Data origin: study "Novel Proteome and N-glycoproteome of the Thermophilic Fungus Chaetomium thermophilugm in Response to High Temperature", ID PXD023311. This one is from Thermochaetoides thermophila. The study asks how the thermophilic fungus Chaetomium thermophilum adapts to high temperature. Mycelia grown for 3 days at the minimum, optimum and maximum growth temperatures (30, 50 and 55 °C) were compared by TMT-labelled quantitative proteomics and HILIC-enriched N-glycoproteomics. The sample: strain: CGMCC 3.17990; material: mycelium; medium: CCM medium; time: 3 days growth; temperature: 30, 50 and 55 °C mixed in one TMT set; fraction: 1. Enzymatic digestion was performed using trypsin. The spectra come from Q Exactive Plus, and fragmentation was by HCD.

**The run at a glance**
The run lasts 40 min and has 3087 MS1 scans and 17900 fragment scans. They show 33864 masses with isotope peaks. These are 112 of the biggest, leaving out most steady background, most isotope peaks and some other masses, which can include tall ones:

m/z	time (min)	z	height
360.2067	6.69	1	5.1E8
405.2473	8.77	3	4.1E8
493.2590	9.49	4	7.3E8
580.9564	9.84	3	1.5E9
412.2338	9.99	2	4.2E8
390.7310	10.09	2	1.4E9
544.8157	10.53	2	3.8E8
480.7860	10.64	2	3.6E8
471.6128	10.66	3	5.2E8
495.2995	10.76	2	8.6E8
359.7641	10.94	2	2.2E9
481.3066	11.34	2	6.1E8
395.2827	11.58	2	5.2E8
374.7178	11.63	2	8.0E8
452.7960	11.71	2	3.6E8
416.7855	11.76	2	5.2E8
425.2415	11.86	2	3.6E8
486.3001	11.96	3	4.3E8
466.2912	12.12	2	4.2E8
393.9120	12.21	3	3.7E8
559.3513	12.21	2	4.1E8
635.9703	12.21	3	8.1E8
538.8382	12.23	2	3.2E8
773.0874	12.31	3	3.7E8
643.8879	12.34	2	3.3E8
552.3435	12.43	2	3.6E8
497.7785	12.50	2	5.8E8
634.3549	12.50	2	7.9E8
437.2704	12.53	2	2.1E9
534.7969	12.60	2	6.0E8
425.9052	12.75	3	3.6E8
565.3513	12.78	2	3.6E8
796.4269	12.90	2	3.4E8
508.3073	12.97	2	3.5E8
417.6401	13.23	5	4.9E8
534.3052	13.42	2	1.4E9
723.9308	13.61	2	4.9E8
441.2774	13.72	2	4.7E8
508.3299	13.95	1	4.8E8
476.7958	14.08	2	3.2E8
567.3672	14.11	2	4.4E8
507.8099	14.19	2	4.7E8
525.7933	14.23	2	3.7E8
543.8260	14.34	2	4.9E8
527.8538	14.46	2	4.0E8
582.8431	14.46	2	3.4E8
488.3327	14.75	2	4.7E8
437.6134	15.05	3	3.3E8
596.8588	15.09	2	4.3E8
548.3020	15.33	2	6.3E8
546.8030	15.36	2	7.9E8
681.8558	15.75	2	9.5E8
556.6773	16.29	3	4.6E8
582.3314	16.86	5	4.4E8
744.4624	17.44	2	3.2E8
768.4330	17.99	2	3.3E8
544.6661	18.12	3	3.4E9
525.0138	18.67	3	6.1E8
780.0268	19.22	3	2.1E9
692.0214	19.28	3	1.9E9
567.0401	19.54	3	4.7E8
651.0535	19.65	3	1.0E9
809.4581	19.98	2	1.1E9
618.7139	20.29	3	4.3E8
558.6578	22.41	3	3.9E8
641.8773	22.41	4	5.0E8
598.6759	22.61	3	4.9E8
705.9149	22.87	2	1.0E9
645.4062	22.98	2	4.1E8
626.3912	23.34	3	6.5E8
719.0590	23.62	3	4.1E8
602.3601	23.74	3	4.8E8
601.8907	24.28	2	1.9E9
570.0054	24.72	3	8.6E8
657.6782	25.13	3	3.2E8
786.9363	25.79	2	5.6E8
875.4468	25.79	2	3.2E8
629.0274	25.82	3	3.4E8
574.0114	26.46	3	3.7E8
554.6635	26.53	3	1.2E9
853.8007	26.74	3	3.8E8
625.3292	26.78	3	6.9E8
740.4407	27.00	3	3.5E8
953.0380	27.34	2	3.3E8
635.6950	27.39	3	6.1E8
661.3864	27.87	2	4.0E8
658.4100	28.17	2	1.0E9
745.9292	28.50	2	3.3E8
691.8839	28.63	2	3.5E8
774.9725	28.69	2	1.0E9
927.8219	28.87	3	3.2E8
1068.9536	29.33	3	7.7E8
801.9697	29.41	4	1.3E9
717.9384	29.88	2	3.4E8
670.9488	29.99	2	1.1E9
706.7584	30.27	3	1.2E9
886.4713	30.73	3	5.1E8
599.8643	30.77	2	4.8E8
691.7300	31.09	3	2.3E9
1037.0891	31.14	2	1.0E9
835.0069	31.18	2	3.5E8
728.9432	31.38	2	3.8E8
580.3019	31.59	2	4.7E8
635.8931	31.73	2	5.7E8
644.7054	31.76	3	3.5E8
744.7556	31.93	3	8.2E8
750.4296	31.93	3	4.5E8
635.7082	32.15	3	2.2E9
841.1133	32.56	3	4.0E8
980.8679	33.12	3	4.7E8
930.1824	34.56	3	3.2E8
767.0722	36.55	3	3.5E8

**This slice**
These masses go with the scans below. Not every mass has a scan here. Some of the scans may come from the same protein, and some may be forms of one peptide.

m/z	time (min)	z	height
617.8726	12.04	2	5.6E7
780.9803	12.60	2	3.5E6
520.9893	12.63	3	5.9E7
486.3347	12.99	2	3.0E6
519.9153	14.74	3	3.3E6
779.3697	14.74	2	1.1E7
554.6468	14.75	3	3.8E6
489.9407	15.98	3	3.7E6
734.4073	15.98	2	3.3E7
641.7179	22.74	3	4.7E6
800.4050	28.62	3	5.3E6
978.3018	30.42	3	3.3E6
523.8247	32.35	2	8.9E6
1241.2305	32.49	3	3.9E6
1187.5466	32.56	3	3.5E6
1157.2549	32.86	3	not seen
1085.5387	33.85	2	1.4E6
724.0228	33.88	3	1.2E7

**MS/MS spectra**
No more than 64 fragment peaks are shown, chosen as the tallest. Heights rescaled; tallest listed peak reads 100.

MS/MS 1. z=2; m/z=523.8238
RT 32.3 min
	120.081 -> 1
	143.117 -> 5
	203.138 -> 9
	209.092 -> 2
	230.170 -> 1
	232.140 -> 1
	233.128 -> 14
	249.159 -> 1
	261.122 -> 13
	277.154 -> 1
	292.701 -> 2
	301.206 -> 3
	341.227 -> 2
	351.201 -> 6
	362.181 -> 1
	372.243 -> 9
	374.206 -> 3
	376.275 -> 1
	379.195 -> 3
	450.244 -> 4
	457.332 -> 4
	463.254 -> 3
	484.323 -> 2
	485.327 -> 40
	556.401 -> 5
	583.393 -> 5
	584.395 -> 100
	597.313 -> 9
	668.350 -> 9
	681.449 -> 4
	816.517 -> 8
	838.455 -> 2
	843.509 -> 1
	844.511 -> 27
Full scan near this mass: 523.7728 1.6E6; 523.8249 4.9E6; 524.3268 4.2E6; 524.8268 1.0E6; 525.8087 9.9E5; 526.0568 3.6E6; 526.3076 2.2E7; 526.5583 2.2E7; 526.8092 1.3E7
Peaks accounted for: 203.138 y2 +LA; 463.254 y4 +PY; 301.206 b1 +(tmt)-A; 372.243 b2 +A; 485.327 b3 +L; 584.395 b4 +V; 681.449 b5 +P; 844.511 b6 +Y; 457.332 a3; 556.401 a4; 816.517 a6; 233.128 internal PY-CO; 249.159 internal YL-CO; 261.122 internal PY; 277.154 internal YL; 374.206 internal PYL; 230.170 tag ion
Likeliest peptide: (tmt)-AALVPYLA (confidence 99%)
From: Importin N-terminal domain-containing protein (CTHT_0061850, G0SFF4, Chaetomium thermophilum)

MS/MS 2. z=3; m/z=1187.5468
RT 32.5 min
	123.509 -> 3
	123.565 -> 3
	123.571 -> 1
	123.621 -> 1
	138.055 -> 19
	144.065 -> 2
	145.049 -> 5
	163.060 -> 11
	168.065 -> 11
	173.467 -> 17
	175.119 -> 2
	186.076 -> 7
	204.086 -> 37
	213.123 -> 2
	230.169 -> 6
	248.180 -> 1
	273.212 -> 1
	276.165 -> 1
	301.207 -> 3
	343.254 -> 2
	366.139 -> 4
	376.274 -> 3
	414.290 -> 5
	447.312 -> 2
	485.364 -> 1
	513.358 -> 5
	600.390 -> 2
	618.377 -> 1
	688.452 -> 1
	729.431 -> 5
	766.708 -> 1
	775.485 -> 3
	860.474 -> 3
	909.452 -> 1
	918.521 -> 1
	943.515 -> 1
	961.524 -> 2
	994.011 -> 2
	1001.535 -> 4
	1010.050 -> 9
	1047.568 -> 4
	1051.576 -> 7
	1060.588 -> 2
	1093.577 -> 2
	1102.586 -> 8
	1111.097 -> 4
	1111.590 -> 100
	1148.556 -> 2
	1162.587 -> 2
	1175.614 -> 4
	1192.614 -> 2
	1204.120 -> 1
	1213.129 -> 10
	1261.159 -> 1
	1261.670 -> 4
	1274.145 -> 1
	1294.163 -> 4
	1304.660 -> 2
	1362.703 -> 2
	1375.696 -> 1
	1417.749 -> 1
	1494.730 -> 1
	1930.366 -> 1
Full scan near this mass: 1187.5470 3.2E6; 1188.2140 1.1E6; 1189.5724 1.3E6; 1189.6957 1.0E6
Peaks accounted for: 175.119 y1 +R; 276.165 y2 +T; 301.207 b1 +(tmt)-A; 414.290 b2 +L; 513.358 b3 +V; 600.390 b4 +S; 729.431 b5 +E; 860.474 b6 +M; 961.524 b7 +T; 1060.588 b8 +V; 1175.614 b9 +D; 1304.660 b10 +E; 1417.749 b11 +L; 943.515 b7-H2O; 273.212 a1; 485.364 a3; 138.055 ox HexNAc fragment; 144.065 ox HexNAc fragment; 168.065 ox HexNAc-2H2O; 186.076 ox HexNAc-H2O; 204.086 ox HexNAc; 366.139 ox HexHexNAc; 1010.050 Y0²⁺; 1111.590 Y1²⁺; 1213.129 Y2²⁺; 1294.163 Y3²⁺; 230.169 tag ion
Likeliest peptide: (tmt)-ALVSEMTVDELVN(HexNAc2Hex7)ITR with an M+1 precursor (confidence 90%)
From: Beta-glucosidase cel3A (CTHT_0046670, G0S9P9, Chaetomium thermophilum)

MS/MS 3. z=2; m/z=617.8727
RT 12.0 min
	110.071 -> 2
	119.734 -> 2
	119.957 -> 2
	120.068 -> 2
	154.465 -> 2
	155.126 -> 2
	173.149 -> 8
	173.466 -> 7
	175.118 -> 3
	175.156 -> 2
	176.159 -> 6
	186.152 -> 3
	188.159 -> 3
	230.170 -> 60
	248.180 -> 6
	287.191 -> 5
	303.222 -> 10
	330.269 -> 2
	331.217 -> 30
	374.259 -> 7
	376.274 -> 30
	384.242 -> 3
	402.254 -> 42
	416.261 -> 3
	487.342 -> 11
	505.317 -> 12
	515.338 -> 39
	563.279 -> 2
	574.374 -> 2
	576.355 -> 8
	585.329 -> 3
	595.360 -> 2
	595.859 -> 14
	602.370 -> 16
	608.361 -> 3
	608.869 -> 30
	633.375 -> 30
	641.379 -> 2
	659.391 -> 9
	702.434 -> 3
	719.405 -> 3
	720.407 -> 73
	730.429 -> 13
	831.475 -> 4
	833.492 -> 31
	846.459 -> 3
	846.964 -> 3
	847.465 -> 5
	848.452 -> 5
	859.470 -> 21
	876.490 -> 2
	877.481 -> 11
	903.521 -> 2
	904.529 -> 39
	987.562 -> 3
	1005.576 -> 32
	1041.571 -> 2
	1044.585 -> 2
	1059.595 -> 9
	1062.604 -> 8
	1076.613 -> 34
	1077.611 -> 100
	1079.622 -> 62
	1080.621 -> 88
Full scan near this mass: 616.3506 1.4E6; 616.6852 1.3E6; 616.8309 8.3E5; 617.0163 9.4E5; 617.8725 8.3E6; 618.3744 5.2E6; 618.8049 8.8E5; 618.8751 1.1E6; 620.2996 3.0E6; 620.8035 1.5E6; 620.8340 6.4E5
Peaks accounted for: 376.274 y1 +K(tmt); 505.317 y2 +E; 576.355 y3 +A; 633.375 y4 +G; 720.407 y5 +S; 833.492 y6 +I; 904.529 y7 +A; 331.217 b1 +(tmt)-T; 402.254 b2 +A; 515.338 b3 +I; 602.370 b4 +S; 659.391 b5 +G; 730.429 b6 +A; 859.470 b7 +E; 384.242 b2-H2O; 641.379 b5-H2O; 303.222 a1; 374.259 a2; 487.342 a3; 574.374 a4; 702.434 a6; 831.475 a7; 608.869 parent-H2O²⁺; 230.170 tag ion
Likeliest peptide: (tmt)-TAISGAEK(tmt) (confidence 99%)
From: threonine--tRNA ligase (CTHT_0048800, G0SB41, Chaetomium thermophilum)

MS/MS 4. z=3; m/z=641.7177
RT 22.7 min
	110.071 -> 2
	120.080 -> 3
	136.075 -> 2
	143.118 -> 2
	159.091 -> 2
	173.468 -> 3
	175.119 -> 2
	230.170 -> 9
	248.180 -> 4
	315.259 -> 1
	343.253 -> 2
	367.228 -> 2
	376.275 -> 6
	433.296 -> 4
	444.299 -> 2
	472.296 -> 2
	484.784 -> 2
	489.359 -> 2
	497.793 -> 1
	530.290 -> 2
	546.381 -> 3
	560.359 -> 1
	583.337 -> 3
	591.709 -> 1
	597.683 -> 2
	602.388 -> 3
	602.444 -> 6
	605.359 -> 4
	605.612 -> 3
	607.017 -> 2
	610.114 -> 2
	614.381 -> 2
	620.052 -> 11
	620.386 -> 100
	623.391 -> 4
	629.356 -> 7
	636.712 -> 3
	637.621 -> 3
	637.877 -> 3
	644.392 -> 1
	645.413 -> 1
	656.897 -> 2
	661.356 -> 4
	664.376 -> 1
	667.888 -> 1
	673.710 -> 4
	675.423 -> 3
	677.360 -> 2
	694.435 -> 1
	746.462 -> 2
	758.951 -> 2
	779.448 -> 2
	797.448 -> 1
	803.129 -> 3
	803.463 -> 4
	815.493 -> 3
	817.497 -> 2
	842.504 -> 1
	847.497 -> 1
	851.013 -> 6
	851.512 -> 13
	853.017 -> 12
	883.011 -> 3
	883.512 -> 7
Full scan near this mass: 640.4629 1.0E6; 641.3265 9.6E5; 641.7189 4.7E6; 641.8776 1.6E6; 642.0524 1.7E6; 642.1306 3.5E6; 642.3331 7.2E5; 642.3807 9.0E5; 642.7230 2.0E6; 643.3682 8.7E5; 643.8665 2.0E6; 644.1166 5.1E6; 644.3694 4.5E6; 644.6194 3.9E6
Peaks accounted for: 376.275 y1 +K(tmt); 489.359 y2 +L; 602.444 y3 +L; 602.388 y6²⁺ +K(tmt)ED; 343.253 b1 +(tmt)-L; 472.296 b2 +E; 661.356 b7²⁺; 644.392 y7-NH3²⁺; 315.259 a1; 444.299 a2; 620.386 parent-CH4SO³⁺; 230.170 tag ion
Likeliest peptide: (tmt)-LEM(ox)TK(tmt)EDLLK(tmt) (confidence 90%)
From: threonine--tRNA ligase (CTHT_0048800, G0SB41, Chaetomium thermophilum)

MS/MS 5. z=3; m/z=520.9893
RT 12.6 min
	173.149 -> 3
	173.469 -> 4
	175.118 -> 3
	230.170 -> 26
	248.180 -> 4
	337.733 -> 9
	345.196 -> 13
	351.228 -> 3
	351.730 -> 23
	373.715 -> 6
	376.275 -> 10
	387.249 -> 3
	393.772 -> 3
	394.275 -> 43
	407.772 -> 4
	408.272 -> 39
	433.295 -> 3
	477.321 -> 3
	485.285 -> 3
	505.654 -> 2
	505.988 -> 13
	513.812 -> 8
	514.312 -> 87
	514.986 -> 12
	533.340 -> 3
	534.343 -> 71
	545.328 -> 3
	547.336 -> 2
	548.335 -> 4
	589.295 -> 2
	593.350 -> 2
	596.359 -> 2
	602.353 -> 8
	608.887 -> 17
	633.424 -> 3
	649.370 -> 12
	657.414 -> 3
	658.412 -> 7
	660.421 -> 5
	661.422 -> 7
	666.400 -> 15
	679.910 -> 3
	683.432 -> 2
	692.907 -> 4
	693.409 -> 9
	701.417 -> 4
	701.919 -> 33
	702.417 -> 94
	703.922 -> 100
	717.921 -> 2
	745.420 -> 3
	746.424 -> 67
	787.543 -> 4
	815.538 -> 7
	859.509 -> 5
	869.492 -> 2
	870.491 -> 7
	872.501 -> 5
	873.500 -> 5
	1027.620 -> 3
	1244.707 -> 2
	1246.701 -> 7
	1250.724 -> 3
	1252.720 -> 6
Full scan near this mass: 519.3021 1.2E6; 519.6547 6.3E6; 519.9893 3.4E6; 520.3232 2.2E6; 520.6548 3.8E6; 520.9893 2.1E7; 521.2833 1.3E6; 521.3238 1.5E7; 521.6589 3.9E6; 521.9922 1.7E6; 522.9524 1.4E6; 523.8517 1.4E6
Peaks accounted for: 376.275 y1 +K(tmt); 477.321 y2 +T; 534.343 y3 +G; 649.370 y4 +D; 746.424 y5 +P; 373.715 y5²⁺; 859.509 y6 +I; 608.887 y7²⁺ +K(tmt); 345.196 b1 +(tmt)-D; 351.730 b2²⁺ +K(tmt); 815.538 b3 +I; 408.272 b3²⁺; 1027.620 b5 +PD; 514.312 b5²⁺; 593.350 b7²⁺ +GT; 787.543 a3; 514.986 parent-H2O³⁺; 230.170 tag ion
Likeliest peptide: (tmt)-DK(tmt)IPDGTK(tmt) (confidence 99%)
From: threonine--tRNA ligase (CTHT_0048800, G0SB41, Chaetomium thermophilum)

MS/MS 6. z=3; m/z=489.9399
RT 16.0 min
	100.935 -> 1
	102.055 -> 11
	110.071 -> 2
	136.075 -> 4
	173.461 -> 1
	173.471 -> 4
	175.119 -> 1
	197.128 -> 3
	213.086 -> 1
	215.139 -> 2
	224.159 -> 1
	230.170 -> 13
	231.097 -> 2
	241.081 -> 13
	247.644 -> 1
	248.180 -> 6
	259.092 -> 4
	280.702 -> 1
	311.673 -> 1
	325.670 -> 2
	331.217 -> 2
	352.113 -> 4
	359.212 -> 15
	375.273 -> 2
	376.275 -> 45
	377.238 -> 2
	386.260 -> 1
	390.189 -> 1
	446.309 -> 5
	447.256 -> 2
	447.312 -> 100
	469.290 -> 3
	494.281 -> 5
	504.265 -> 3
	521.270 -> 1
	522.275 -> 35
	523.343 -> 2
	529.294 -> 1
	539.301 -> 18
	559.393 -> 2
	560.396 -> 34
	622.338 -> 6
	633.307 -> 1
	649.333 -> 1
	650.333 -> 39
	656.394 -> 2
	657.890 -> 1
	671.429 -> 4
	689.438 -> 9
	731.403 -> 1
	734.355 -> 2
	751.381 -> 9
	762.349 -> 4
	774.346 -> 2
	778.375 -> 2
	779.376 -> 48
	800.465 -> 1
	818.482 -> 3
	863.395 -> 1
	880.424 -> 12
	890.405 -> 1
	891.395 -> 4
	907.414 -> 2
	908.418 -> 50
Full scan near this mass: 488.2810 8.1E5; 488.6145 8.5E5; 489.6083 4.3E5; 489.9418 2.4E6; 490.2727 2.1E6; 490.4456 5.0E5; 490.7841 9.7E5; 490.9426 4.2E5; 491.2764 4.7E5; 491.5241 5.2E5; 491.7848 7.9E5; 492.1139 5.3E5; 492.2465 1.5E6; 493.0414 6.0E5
Peaks accounted for: 376.275 y1 +K(tmt); 447.312 y2 +A; 224.159 y2²⁺; 560.396 y3 +I; 280.702 y3²⁺; 689.438 y4 +E; 818.482 y5 +E; 359.212 b1 +(tmt)-E; 522.275 b2 +Y; 650.333 b3 +Q; 779.376 b4 +E; 908.418 b5 +E; 671.429 y4-H2O; 800.465 y5-H2O; 504.265 b2-H2O; 633.307 b3-NH3; 762.349 b4-NH3; 890.405 b5-H2O; 891.395 b5-NH3; 331.217 a1; 494.281 a2; 622.338 a3; 751.381 a4; 880.424 a5; 231.097 internal EE-CO; 241.081 internal EE-H2O; 259.092 internal EE; 102.055 imm E; 136.075 imm Y; 230.170 tag ion
Likeliest peptide: (tmt)-EYQEEIAK(tmt) (confidence 99%)
From: threonine--tRNA ligase (CTHT_0048800, G0SB41, Chaetomium thermophilum)

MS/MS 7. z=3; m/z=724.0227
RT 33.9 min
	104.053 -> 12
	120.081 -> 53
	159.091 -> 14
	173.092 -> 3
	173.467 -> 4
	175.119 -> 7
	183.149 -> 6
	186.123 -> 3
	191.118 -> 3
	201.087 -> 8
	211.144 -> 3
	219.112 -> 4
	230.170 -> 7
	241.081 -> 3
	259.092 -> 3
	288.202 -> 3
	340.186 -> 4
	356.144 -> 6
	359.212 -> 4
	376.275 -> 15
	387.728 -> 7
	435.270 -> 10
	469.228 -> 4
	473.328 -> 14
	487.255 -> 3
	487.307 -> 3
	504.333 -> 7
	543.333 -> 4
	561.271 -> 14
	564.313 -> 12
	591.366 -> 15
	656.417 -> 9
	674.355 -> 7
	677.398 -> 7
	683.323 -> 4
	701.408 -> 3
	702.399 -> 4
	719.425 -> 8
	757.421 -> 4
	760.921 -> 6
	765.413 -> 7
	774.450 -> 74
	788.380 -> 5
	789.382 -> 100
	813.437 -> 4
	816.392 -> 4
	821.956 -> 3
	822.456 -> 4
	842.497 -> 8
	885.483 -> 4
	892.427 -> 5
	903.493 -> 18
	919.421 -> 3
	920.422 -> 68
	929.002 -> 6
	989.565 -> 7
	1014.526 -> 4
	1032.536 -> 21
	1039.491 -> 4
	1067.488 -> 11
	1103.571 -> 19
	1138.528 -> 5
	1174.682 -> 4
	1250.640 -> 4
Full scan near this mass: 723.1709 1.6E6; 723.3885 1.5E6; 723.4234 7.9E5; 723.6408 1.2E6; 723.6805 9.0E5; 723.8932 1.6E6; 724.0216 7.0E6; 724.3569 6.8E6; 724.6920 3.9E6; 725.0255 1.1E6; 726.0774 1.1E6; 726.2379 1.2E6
Peaks accounted for: 175.119 y1 +R; 288.202 y2 +I; 435.270 y3 +F; 564.313 y4 +E; 677.398 y5 +I; 774.450 y6 +P; 387.728 y6²⁺; 903.493 y7 +E; 1032.536 y8 +E; 1103.571 y9 +A; 1250.640 y10 +F; 359.212 b1 +(tmt)-E; 561.271 b3 +SD; 674.355 b4 +L; 789.382 b5 +D; 920.422 b6 +M; 1067.488 b7 +F; 1138.528 b8 +A; 757.421 y6-NH3; 885.483 y7-H2O; 1014.526 y8-H2O; 892.427 a6; 1039.491 a7; 173.092 internal AE-CO; 183.149 internal PI-CO; 191.118 internal FA-CO; 201.087 internal AE; 211.144 internal PI; 219.112 internal FA; 241.081 internal EE-H2O; 259.092 internal EE; 340.186 internal EPI; 356.144 internal EEP; 469.228 internal EEPI; 487.255 internal PIEF; 104.053 imm M; 120.081 imm F; 230.170 tag ion
Likeliest peptide: (tmt)-ESDLDMFAEEPIEFIR (confidence 99%)
From: Importin N-terminal domain-containing protein (CTHT_0061850, G0SFF4, Chaetomium thermophilum)

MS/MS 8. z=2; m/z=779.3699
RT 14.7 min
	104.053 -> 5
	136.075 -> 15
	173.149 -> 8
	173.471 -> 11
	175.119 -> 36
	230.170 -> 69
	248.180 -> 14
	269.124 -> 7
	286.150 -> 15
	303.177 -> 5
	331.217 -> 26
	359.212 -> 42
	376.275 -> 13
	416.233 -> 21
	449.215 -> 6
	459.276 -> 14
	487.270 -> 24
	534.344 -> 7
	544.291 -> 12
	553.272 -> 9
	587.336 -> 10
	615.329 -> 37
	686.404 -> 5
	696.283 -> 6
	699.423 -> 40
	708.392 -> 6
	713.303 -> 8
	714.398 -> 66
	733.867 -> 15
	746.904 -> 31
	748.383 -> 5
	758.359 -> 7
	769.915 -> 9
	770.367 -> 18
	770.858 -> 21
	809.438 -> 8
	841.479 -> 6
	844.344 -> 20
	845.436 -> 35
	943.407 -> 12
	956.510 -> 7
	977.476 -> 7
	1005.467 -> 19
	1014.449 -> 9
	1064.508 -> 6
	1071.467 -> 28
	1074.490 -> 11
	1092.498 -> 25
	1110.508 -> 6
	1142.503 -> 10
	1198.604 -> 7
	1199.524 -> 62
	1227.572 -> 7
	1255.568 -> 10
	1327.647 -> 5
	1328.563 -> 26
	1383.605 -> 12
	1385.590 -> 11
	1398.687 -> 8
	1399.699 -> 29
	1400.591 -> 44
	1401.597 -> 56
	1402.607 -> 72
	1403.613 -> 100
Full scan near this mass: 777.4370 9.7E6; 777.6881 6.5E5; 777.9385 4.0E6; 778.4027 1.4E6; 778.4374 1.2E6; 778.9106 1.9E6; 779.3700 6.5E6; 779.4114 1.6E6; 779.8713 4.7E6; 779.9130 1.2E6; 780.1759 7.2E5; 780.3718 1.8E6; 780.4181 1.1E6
Peaks accounted for: 175.119 y1 +R; 303.177 y2 +Q; 553.272 y4 +SY; 713.303 y5 +C(cam); 844.344 y6 +M; 943.407 y7 +V; 1014.449 y8 +A; 1071.467 y9 +G; 1142.503 y10 +A; 1199.524 y11 +G; 359.212 b1 +(tmt)-E; 416.233 b2 +G; 487.270 b3 +A; 544.291 b4 +G; 615.329 b5 +A; 714.398 b6 +V; 845.436 b7 +M; 1005.467 b8 +C(cam); 1092.498 b9 +S; 1255.568 b10 +Y; 286.150 y2-NH3; 449.215 y3-NH3; 1074.490 b9-H2O; 331.217 a1; 459.276 a3; 587.336 a5; 686.404 a6; 977.476 a8; 1064.508 a9; 1227.572 a10; 770.367 parent-H2O²⁺; 770.858 parent-NH3²⁺; 104.053 imm M; 136.075 imm Y; 230.170 tag ion
Likeliest peptide: (tmt)-EGAGAVMC(cam)SYQR (confidence 99%)
From: Beta-glucosidase cel3A (CTHT_0046670, G0S9P9, Chaetomium thermophilum)

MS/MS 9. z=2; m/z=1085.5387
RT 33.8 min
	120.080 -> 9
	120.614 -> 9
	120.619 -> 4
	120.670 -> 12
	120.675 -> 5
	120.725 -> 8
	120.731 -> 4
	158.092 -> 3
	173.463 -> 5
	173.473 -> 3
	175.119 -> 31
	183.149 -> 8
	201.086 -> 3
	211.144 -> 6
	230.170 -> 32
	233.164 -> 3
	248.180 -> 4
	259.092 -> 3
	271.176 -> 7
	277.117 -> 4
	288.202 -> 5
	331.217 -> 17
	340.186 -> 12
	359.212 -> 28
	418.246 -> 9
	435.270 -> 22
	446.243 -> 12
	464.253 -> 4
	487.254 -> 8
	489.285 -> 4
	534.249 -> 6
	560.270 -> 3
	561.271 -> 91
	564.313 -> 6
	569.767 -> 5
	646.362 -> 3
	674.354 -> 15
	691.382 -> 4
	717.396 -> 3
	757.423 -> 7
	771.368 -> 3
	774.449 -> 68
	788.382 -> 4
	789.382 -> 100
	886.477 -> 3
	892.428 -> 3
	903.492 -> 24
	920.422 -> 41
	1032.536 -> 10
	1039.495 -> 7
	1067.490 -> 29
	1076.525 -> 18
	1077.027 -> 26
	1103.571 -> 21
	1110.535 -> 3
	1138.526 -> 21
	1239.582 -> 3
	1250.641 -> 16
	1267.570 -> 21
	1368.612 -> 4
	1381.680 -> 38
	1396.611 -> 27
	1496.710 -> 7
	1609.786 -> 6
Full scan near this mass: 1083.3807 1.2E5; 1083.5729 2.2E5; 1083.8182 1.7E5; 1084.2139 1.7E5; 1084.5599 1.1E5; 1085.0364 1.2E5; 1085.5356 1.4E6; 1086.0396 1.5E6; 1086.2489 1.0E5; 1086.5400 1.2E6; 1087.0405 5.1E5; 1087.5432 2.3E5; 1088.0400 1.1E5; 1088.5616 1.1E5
Same neutral mass as scan 7, in a different charge state and at about the same time. Recurring here: that scan's y2, y3, y4, y6, y7, y8, y9 and y10.
Peaks accounted for: 175.119 y1 +R; 288.202 y2 +I; 435.270 y3 +F; 564.313 y4 +E; 774.449 y6 +PI; 903.492 y7 +E; 1032.536 y8 +E; 1103.571 y9 +A; 1250.641 y10 +F; 1381.680 y11 +M; 1496.710 y12 +D; 1609.786 y13 +L; 359.212 b1 +(tmt)-E; 446.243 b2 +S; 561.271 b3 +D; 674.354 b4 +L; 789.382 b5 +D; 920.422 b6 +M; 1067.490 b7 +F; 1138.526 b8 +A; 1267.570 b9 +E; 1396.611 b10 +E; 158.092 y1-NH3; 271.176 y2-NH3; 757.423 y6-NH3; 771.368 b5-H2O; 331.217 a1; 418.246 a2; 646.362 a4; 892.428 a6; 1039.495 a7; 1110.535 a8; 1239.582 a9; 1368.612 a10; 1076.525 parent-H2O²⁺; 1077.027 parent-NH3²⁺; 183.149 internal PI-CO; 201.086 internal AE; 211.144 internal PI; 259.092 internal EE; 277.117 internal EF; 340.186 internal EPI; 487.254 internal PIEF; 120.080 imm F; 230.170 tag ion
Likeliest peptide: (tmt)-ESDLDMFAEEPIEFIR (confidence 90%)
From: Importin N-terminal domain-containing protein (CTHT_0061850, G0SFF4, Chaetomium thermophilum)

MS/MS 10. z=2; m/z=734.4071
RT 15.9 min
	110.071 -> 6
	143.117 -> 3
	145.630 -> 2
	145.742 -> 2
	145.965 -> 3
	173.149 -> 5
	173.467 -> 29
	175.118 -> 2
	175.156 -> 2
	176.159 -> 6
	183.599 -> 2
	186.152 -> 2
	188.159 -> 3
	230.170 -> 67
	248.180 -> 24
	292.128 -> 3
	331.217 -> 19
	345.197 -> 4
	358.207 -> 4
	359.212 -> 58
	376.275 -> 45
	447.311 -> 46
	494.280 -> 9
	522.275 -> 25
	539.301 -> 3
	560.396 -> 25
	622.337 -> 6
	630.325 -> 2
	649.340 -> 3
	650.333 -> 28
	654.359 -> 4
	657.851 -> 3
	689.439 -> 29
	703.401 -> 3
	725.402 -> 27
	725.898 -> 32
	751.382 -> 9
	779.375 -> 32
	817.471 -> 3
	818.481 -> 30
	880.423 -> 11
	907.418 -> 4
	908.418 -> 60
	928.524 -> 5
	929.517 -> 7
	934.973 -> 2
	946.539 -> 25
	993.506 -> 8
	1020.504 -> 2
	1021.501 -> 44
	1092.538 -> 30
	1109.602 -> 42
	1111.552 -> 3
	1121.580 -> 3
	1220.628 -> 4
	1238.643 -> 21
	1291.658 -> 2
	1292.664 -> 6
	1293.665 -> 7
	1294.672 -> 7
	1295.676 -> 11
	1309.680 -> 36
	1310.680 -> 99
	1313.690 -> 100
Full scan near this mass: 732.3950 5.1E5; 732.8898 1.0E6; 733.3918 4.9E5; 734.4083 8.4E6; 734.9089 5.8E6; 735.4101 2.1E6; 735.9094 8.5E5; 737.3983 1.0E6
The same neutral mass as scan 6, in a different charge state and at about the same time. Shared peaks include that scan's b3, b4, b5, y1, y2, y3, y4 and y5.
Peaks accounted for: 376.275 y1 +K(tmt); 447.311 y2 +A; 560.396 y3 +I; 689.439 y4 +E; 818.481 y5 +E; 946.539 y6 +Q; 1109.602 y7 +Y; 359.212 b1 +(tmt)-E; 522.275 b2 +Y; 650.333 b3 +Q; 779.375 b4 +E; 908.418 b5 +E; 1021.501 b6 +I; 1092.538 b7 +A; 928.524 y6-H2O; 929.517 y6-NH3; 331.217 a1; 494.280 a2; 622.337 a3; 751.382 a4; 880.423 a5; 993.506 a6; 725.402 parent-H2O²⁺; 725.898 parent-NH3²⁺; 292.128 internal YQ; 230.170 tag ion
Likeliest peptide: (tmt)-EYQEEIAK(tmt) (confidence 99%)
From: threonine--tRNA ligase (CTHT_0048800, G0SB41, Chaetomium thermophilum)

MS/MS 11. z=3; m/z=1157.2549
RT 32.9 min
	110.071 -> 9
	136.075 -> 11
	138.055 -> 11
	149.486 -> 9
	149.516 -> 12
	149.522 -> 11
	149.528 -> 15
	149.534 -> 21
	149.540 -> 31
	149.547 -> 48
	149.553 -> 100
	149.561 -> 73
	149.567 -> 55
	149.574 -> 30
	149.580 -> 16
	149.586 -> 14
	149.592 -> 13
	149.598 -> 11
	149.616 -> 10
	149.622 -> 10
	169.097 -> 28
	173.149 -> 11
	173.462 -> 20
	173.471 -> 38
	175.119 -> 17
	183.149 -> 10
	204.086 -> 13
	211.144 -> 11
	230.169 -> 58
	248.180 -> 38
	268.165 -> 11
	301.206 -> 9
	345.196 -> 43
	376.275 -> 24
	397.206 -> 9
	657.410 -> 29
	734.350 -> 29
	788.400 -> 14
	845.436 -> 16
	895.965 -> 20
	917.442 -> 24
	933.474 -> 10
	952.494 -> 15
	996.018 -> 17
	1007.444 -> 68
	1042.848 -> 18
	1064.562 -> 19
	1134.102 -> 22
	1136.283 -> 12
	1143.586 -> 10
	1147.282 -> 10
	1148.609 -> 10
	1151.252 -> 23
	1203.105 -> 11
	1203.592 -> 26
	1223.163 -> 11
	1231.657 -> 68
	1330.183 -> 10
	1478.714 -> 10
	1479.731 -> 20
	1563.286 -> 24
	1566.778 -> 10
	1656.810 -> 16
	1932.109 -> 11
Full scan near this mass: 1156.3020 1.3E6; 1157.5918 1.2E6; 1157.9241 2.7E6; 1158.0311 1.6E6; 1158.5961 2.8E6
Peaks accounted for: -
Likeliest peptide: no confident match

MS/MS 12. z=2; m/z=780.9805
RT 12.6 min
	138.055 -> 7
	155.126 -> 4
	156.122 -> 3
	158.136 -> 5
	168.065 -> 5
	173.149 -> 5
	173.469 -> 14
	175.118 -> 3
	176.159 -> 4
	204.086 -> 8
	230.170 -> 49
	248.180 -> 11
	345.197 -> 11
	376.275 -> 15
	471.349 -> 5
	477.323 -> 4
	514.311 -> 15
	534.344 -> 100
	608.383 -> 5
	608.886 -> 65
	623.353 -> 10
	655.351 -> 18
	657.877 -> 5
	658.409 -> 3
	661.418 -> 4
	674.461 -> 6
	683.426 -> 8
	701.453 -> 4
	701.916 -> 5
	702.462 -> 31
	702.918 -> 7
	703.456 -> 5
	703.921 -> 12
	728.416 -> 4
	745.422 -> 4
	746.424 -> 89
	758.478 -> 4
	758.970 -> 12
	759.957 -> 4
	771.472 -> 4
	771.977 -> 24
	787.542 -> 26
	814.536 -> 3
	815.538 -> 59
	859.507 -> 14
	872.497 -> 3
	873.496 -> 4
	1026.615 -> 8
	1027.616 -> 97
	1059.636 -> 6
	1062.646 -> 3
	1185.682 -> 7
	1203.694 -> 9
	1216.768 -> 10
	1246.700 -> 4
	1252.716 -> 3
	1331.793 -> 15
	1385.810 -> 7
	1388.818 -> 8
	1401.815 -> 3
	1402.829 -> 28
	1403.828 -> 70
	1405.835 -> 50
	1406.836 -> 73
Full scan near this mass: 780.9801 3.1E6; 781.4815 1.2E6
Same neutral mass as scan 5, in a different charge state and at about the same time. Shared peaks include that scan's b5, b5²⁺, y1, y2, y3, y5, y6 and y7²⁺.
Peaks accounted for: 376.275 y1 +K(tmt); 477.323 y2 +T; 534.344 y3 +G; 746.424 y5 +PD; 859.507 y6 +I; 1216.768 y7 +K(tmt); 608.886 y7²⁺; 345.197 b1 +(tmt)-D; 815.538 b3 +K(tmt)I; 1027.616 b5 +PD; 514.311 b5²⁺; 1185.682 b7 +GT; 728.416 y5-H2O; 674.461 a2; 787.542 a3; 771.977 parent-H2O²⁺; 471.349 internal K(tmt)I; 683.426 internal K(tmt)IPD; 230.170 tag ion
Likeliest peptide: (tmt)-DK(tmt)IPDGTK(tmt) (confidence 99%)
From: threonine--tRNA ligase (CTHT_0048800, G0SB41, Chaetomium thermophilum)

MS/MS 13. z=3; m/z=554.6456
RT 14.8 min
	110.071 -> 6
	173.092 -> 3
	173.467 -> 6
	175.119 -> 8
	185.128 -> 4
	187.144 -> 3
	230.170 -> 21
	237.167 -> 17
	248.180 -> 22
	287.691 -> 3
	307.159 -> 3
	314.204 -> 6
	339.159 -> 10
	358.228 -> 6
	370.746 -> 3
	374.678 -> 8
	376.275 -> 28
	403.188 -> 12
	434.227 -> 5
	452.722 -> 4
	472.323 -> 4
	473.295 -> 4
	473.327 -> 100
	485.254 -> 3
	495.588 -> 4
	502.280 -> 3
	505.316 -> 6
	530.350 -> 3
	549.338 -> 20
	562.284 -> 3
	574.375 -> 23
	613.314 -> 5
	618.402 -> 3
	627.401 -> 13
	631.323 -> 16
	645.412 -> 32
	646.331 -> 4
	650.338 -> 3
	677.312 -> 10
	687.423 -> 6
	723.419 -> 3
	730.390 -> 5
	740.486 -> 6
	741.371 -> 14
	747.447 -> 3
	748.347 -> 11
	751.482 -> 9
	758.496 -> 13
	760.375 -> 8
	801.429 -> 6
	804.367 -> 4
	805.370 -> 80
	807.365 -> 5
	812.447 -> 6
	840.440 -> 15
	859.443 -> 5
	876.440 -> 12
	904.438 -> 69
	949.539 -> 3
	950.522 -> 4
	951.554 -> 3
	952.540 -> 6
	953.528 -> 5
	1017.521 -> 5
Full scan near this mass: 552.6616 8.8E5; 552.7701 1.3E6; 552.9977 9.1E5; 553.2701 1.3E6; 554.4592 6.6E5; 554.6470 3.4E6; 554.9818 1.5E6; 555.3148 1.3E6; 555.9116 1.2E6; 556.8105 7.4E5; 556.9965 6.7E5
Peaks accounted for: 376.275 y1 +K(tmt); 473.327 y2 +P; 237.167 y2²⁺; 574.375 y3 +T; 287.691 y3²⁺; 645.412 y4 +A; 758.496 y5 +I; 434.227 b2 +(tmt)-GM(ox); 562.284 b3 +Q; 677.312 b4 +D; 748.347 b5 +A; 805.370 b6 +G; 904.438 b7 +V; 1017.521 b8 +I; 627.401 y4-H2O; 314.204 y4-H2O²⁺; 740.486 y5-H2O; 370.746 y5-H2O²⁺; 613.314 b4-CH4SO; 741.371 b6-CH4SO; 840.440 b7-CH4SO; 953.528 b8-CH4SO; 876.440 a7; 173.092 internal AT; 185.128 internal IA; 230.170 tag ion
Likeliest peptide: (tmt)-GM(ox)QDAGVIATPK(tmt) (confidence 99%)
From: Beta-glucosidase cel3A (CTHT_0046670, G0S9P9, Chaetomium thermophilum)

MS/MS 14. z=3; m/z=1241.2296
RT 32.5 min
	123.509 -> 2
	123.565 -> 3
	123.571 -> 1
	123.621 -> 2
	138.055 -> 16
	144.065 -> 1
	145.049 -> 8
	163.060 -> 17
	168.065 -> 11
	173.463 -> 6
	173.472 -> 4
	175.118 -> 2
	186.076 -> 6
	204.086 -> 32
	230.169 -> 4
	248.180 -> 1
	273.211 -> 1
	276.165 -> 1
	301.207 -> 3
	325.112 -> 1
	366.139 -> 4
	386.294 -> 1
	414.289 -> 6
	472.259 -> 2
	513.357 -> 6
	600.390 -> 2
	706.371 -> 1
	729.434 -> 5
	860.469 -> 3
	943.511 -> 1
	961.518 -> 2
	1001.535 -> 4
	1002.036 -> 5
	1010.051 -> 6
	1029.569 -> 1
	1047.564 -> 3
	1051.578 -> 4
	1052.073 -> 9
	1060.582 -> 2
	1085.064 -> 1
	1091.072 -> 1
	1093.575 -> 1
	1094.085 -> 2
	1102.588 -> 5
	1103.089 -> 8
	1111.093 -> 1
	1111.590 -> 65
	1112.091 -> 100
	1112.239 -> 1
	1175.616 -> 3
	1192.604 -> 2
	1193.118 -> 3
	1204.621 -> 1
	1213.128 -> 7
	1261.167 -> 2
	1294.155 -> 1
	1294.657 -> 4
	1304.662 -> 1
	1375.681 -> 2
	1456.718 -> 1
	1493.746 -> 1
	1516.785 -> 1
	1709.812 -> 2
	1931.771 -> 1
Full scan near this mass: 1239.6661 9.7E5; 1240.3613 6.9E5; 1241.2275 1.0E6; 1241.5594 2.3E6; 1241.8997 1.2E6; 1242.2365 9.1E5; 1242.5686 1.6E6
Peaks accounted for: 175.118 y1 +R; 276.165 y2 +T; 301.207 b1 +(tmt)-A; 414.289 b2 +L; 513.357 b3 +V; 600.390 b4 +S; 729.434 b5 +E; 860.469 b6 +M; 961.518 b7 +T; 1060.582 b8 +V; 1175.616 b9 +D; 1304.662 b10 +E; 1516.785 b12 +LV; 943.511 b7-H2O; 273.211 a1; 386.294 a2; 138.055 ox HexNAc fragment; 144.065 ox HexNAc fragment; 168.065 ox HexNAc-2H2O; 186.076 ox HexNAc-H2O; 204.086 ox HexNAc; 366.139 ox HexHexNAc; 1010.051 Y0²⁺; 1111.590 Y1²⁺; 1213.128 Y2²⁺; 1294.155 Y3²⁺; 230.169 tag ion; 1112.091 Y1²⁺ M+1
Likeliest peptide: (tmt)-ALVSEMTVDELVN(HexNAc2Hex8)ITR (confidence 90%)
From: Beta-glucosidase cel3A (CTHT_0046670, G0S9P9, Chaetomium thermophilum)

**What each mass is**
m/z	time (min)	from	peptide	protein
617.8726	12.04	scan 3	(tmt)-TAISGAEK(tmt)	threonine--tRNA ligase (G0SB41)
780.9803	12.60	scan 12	(tmt)-DK(tmt)IPDGTK(tmt)	threonine--tRNA ligase (G0SB41)
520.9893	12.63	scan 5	(tmt)-DK(tmt)IPDGTK(tmt)	threonine--tRNA ligase (G0SB41)
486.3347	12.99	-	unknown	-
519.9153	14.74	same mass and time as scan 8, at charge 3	(tmt)-EGAGAVMC(cam)SYQR	Beta-glucosidase cel3A (G0S9P9)
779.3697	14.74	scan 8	(tmt)-EGAGAVMC(cam)SYQR	Beta-glucosidase cel3A (G0S9P9)
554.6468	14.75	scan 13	(tmt)-GM(ox)QDAGVIATPK(tmt)	Beta-glucosidase cel3A (G0S9P9)
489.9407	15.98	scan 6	(tmt)-EYQEEIAK(tmt)	threonine--tRNA ligase (G0SB41)
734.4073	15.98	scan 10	(tmt)-EYQEEIAK(tmt)	threonine--tRNA ligase (G0SB41)
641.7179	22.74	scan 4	(tmt)-LEM(ox)TK(tmt)EDLLK(tmt)	threonine--tRNA ligase (G0SB41)
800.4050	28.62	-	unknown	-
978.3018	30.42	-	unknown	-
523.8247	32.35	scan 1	(tmt)-AALVPYLA	Importin N-terminal domain-containing protein (G0SFF4)
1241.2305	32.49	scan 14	(tmt)-ALVSEMTVDELVN(HexNAc2Hex8)ITR	Beta-glucosidase cel3A (G0S9P9)
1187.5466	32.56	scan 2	(tmt)-ALVSEMTVDELVN(HexNAc2Hex7)ITR with an M+1 precursor	Beta-glucosidase cel3A (G0S9P9)
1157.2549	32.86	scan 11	unknown	-
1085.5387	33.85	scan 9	(tmt)-ESDLDMFAEEPIEFIR	Importin N-terminal domain-containing protein (G0SFF4)
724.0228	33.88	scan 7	(tmt)-ESDLDMFAEEPIEFIR	Importin N-terminal domain-containing protein (G0SFF4)

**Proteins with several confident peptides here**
- Scans 1, 7 and 9: 2 peptides of Importin N-terminal domain-containing protein (CTHT_0061850, G0SFF4, Chaetomium thermophilum). These scans cover residues 352-367 and 951-958 of its 958 residues.
- Scans 2, 8, 13 and 14: 3 peptides of Beta-glucosidase cel3A (CTHT_0046670, G0S9P9, Chaetomium thermophilum). These scans cover residues 105-120, 231-242 and 286-297 of its 827 residues.
- Scans 3, 4, 5, 6, 10 and 12: 4 peptides of threonine--tRNA ligase (CTHT_0048800, G0SB41, Chaetomium thermophilum). These scans cover residues 11-18, 59-66, 210-219 and 233-240 of its 788 residues.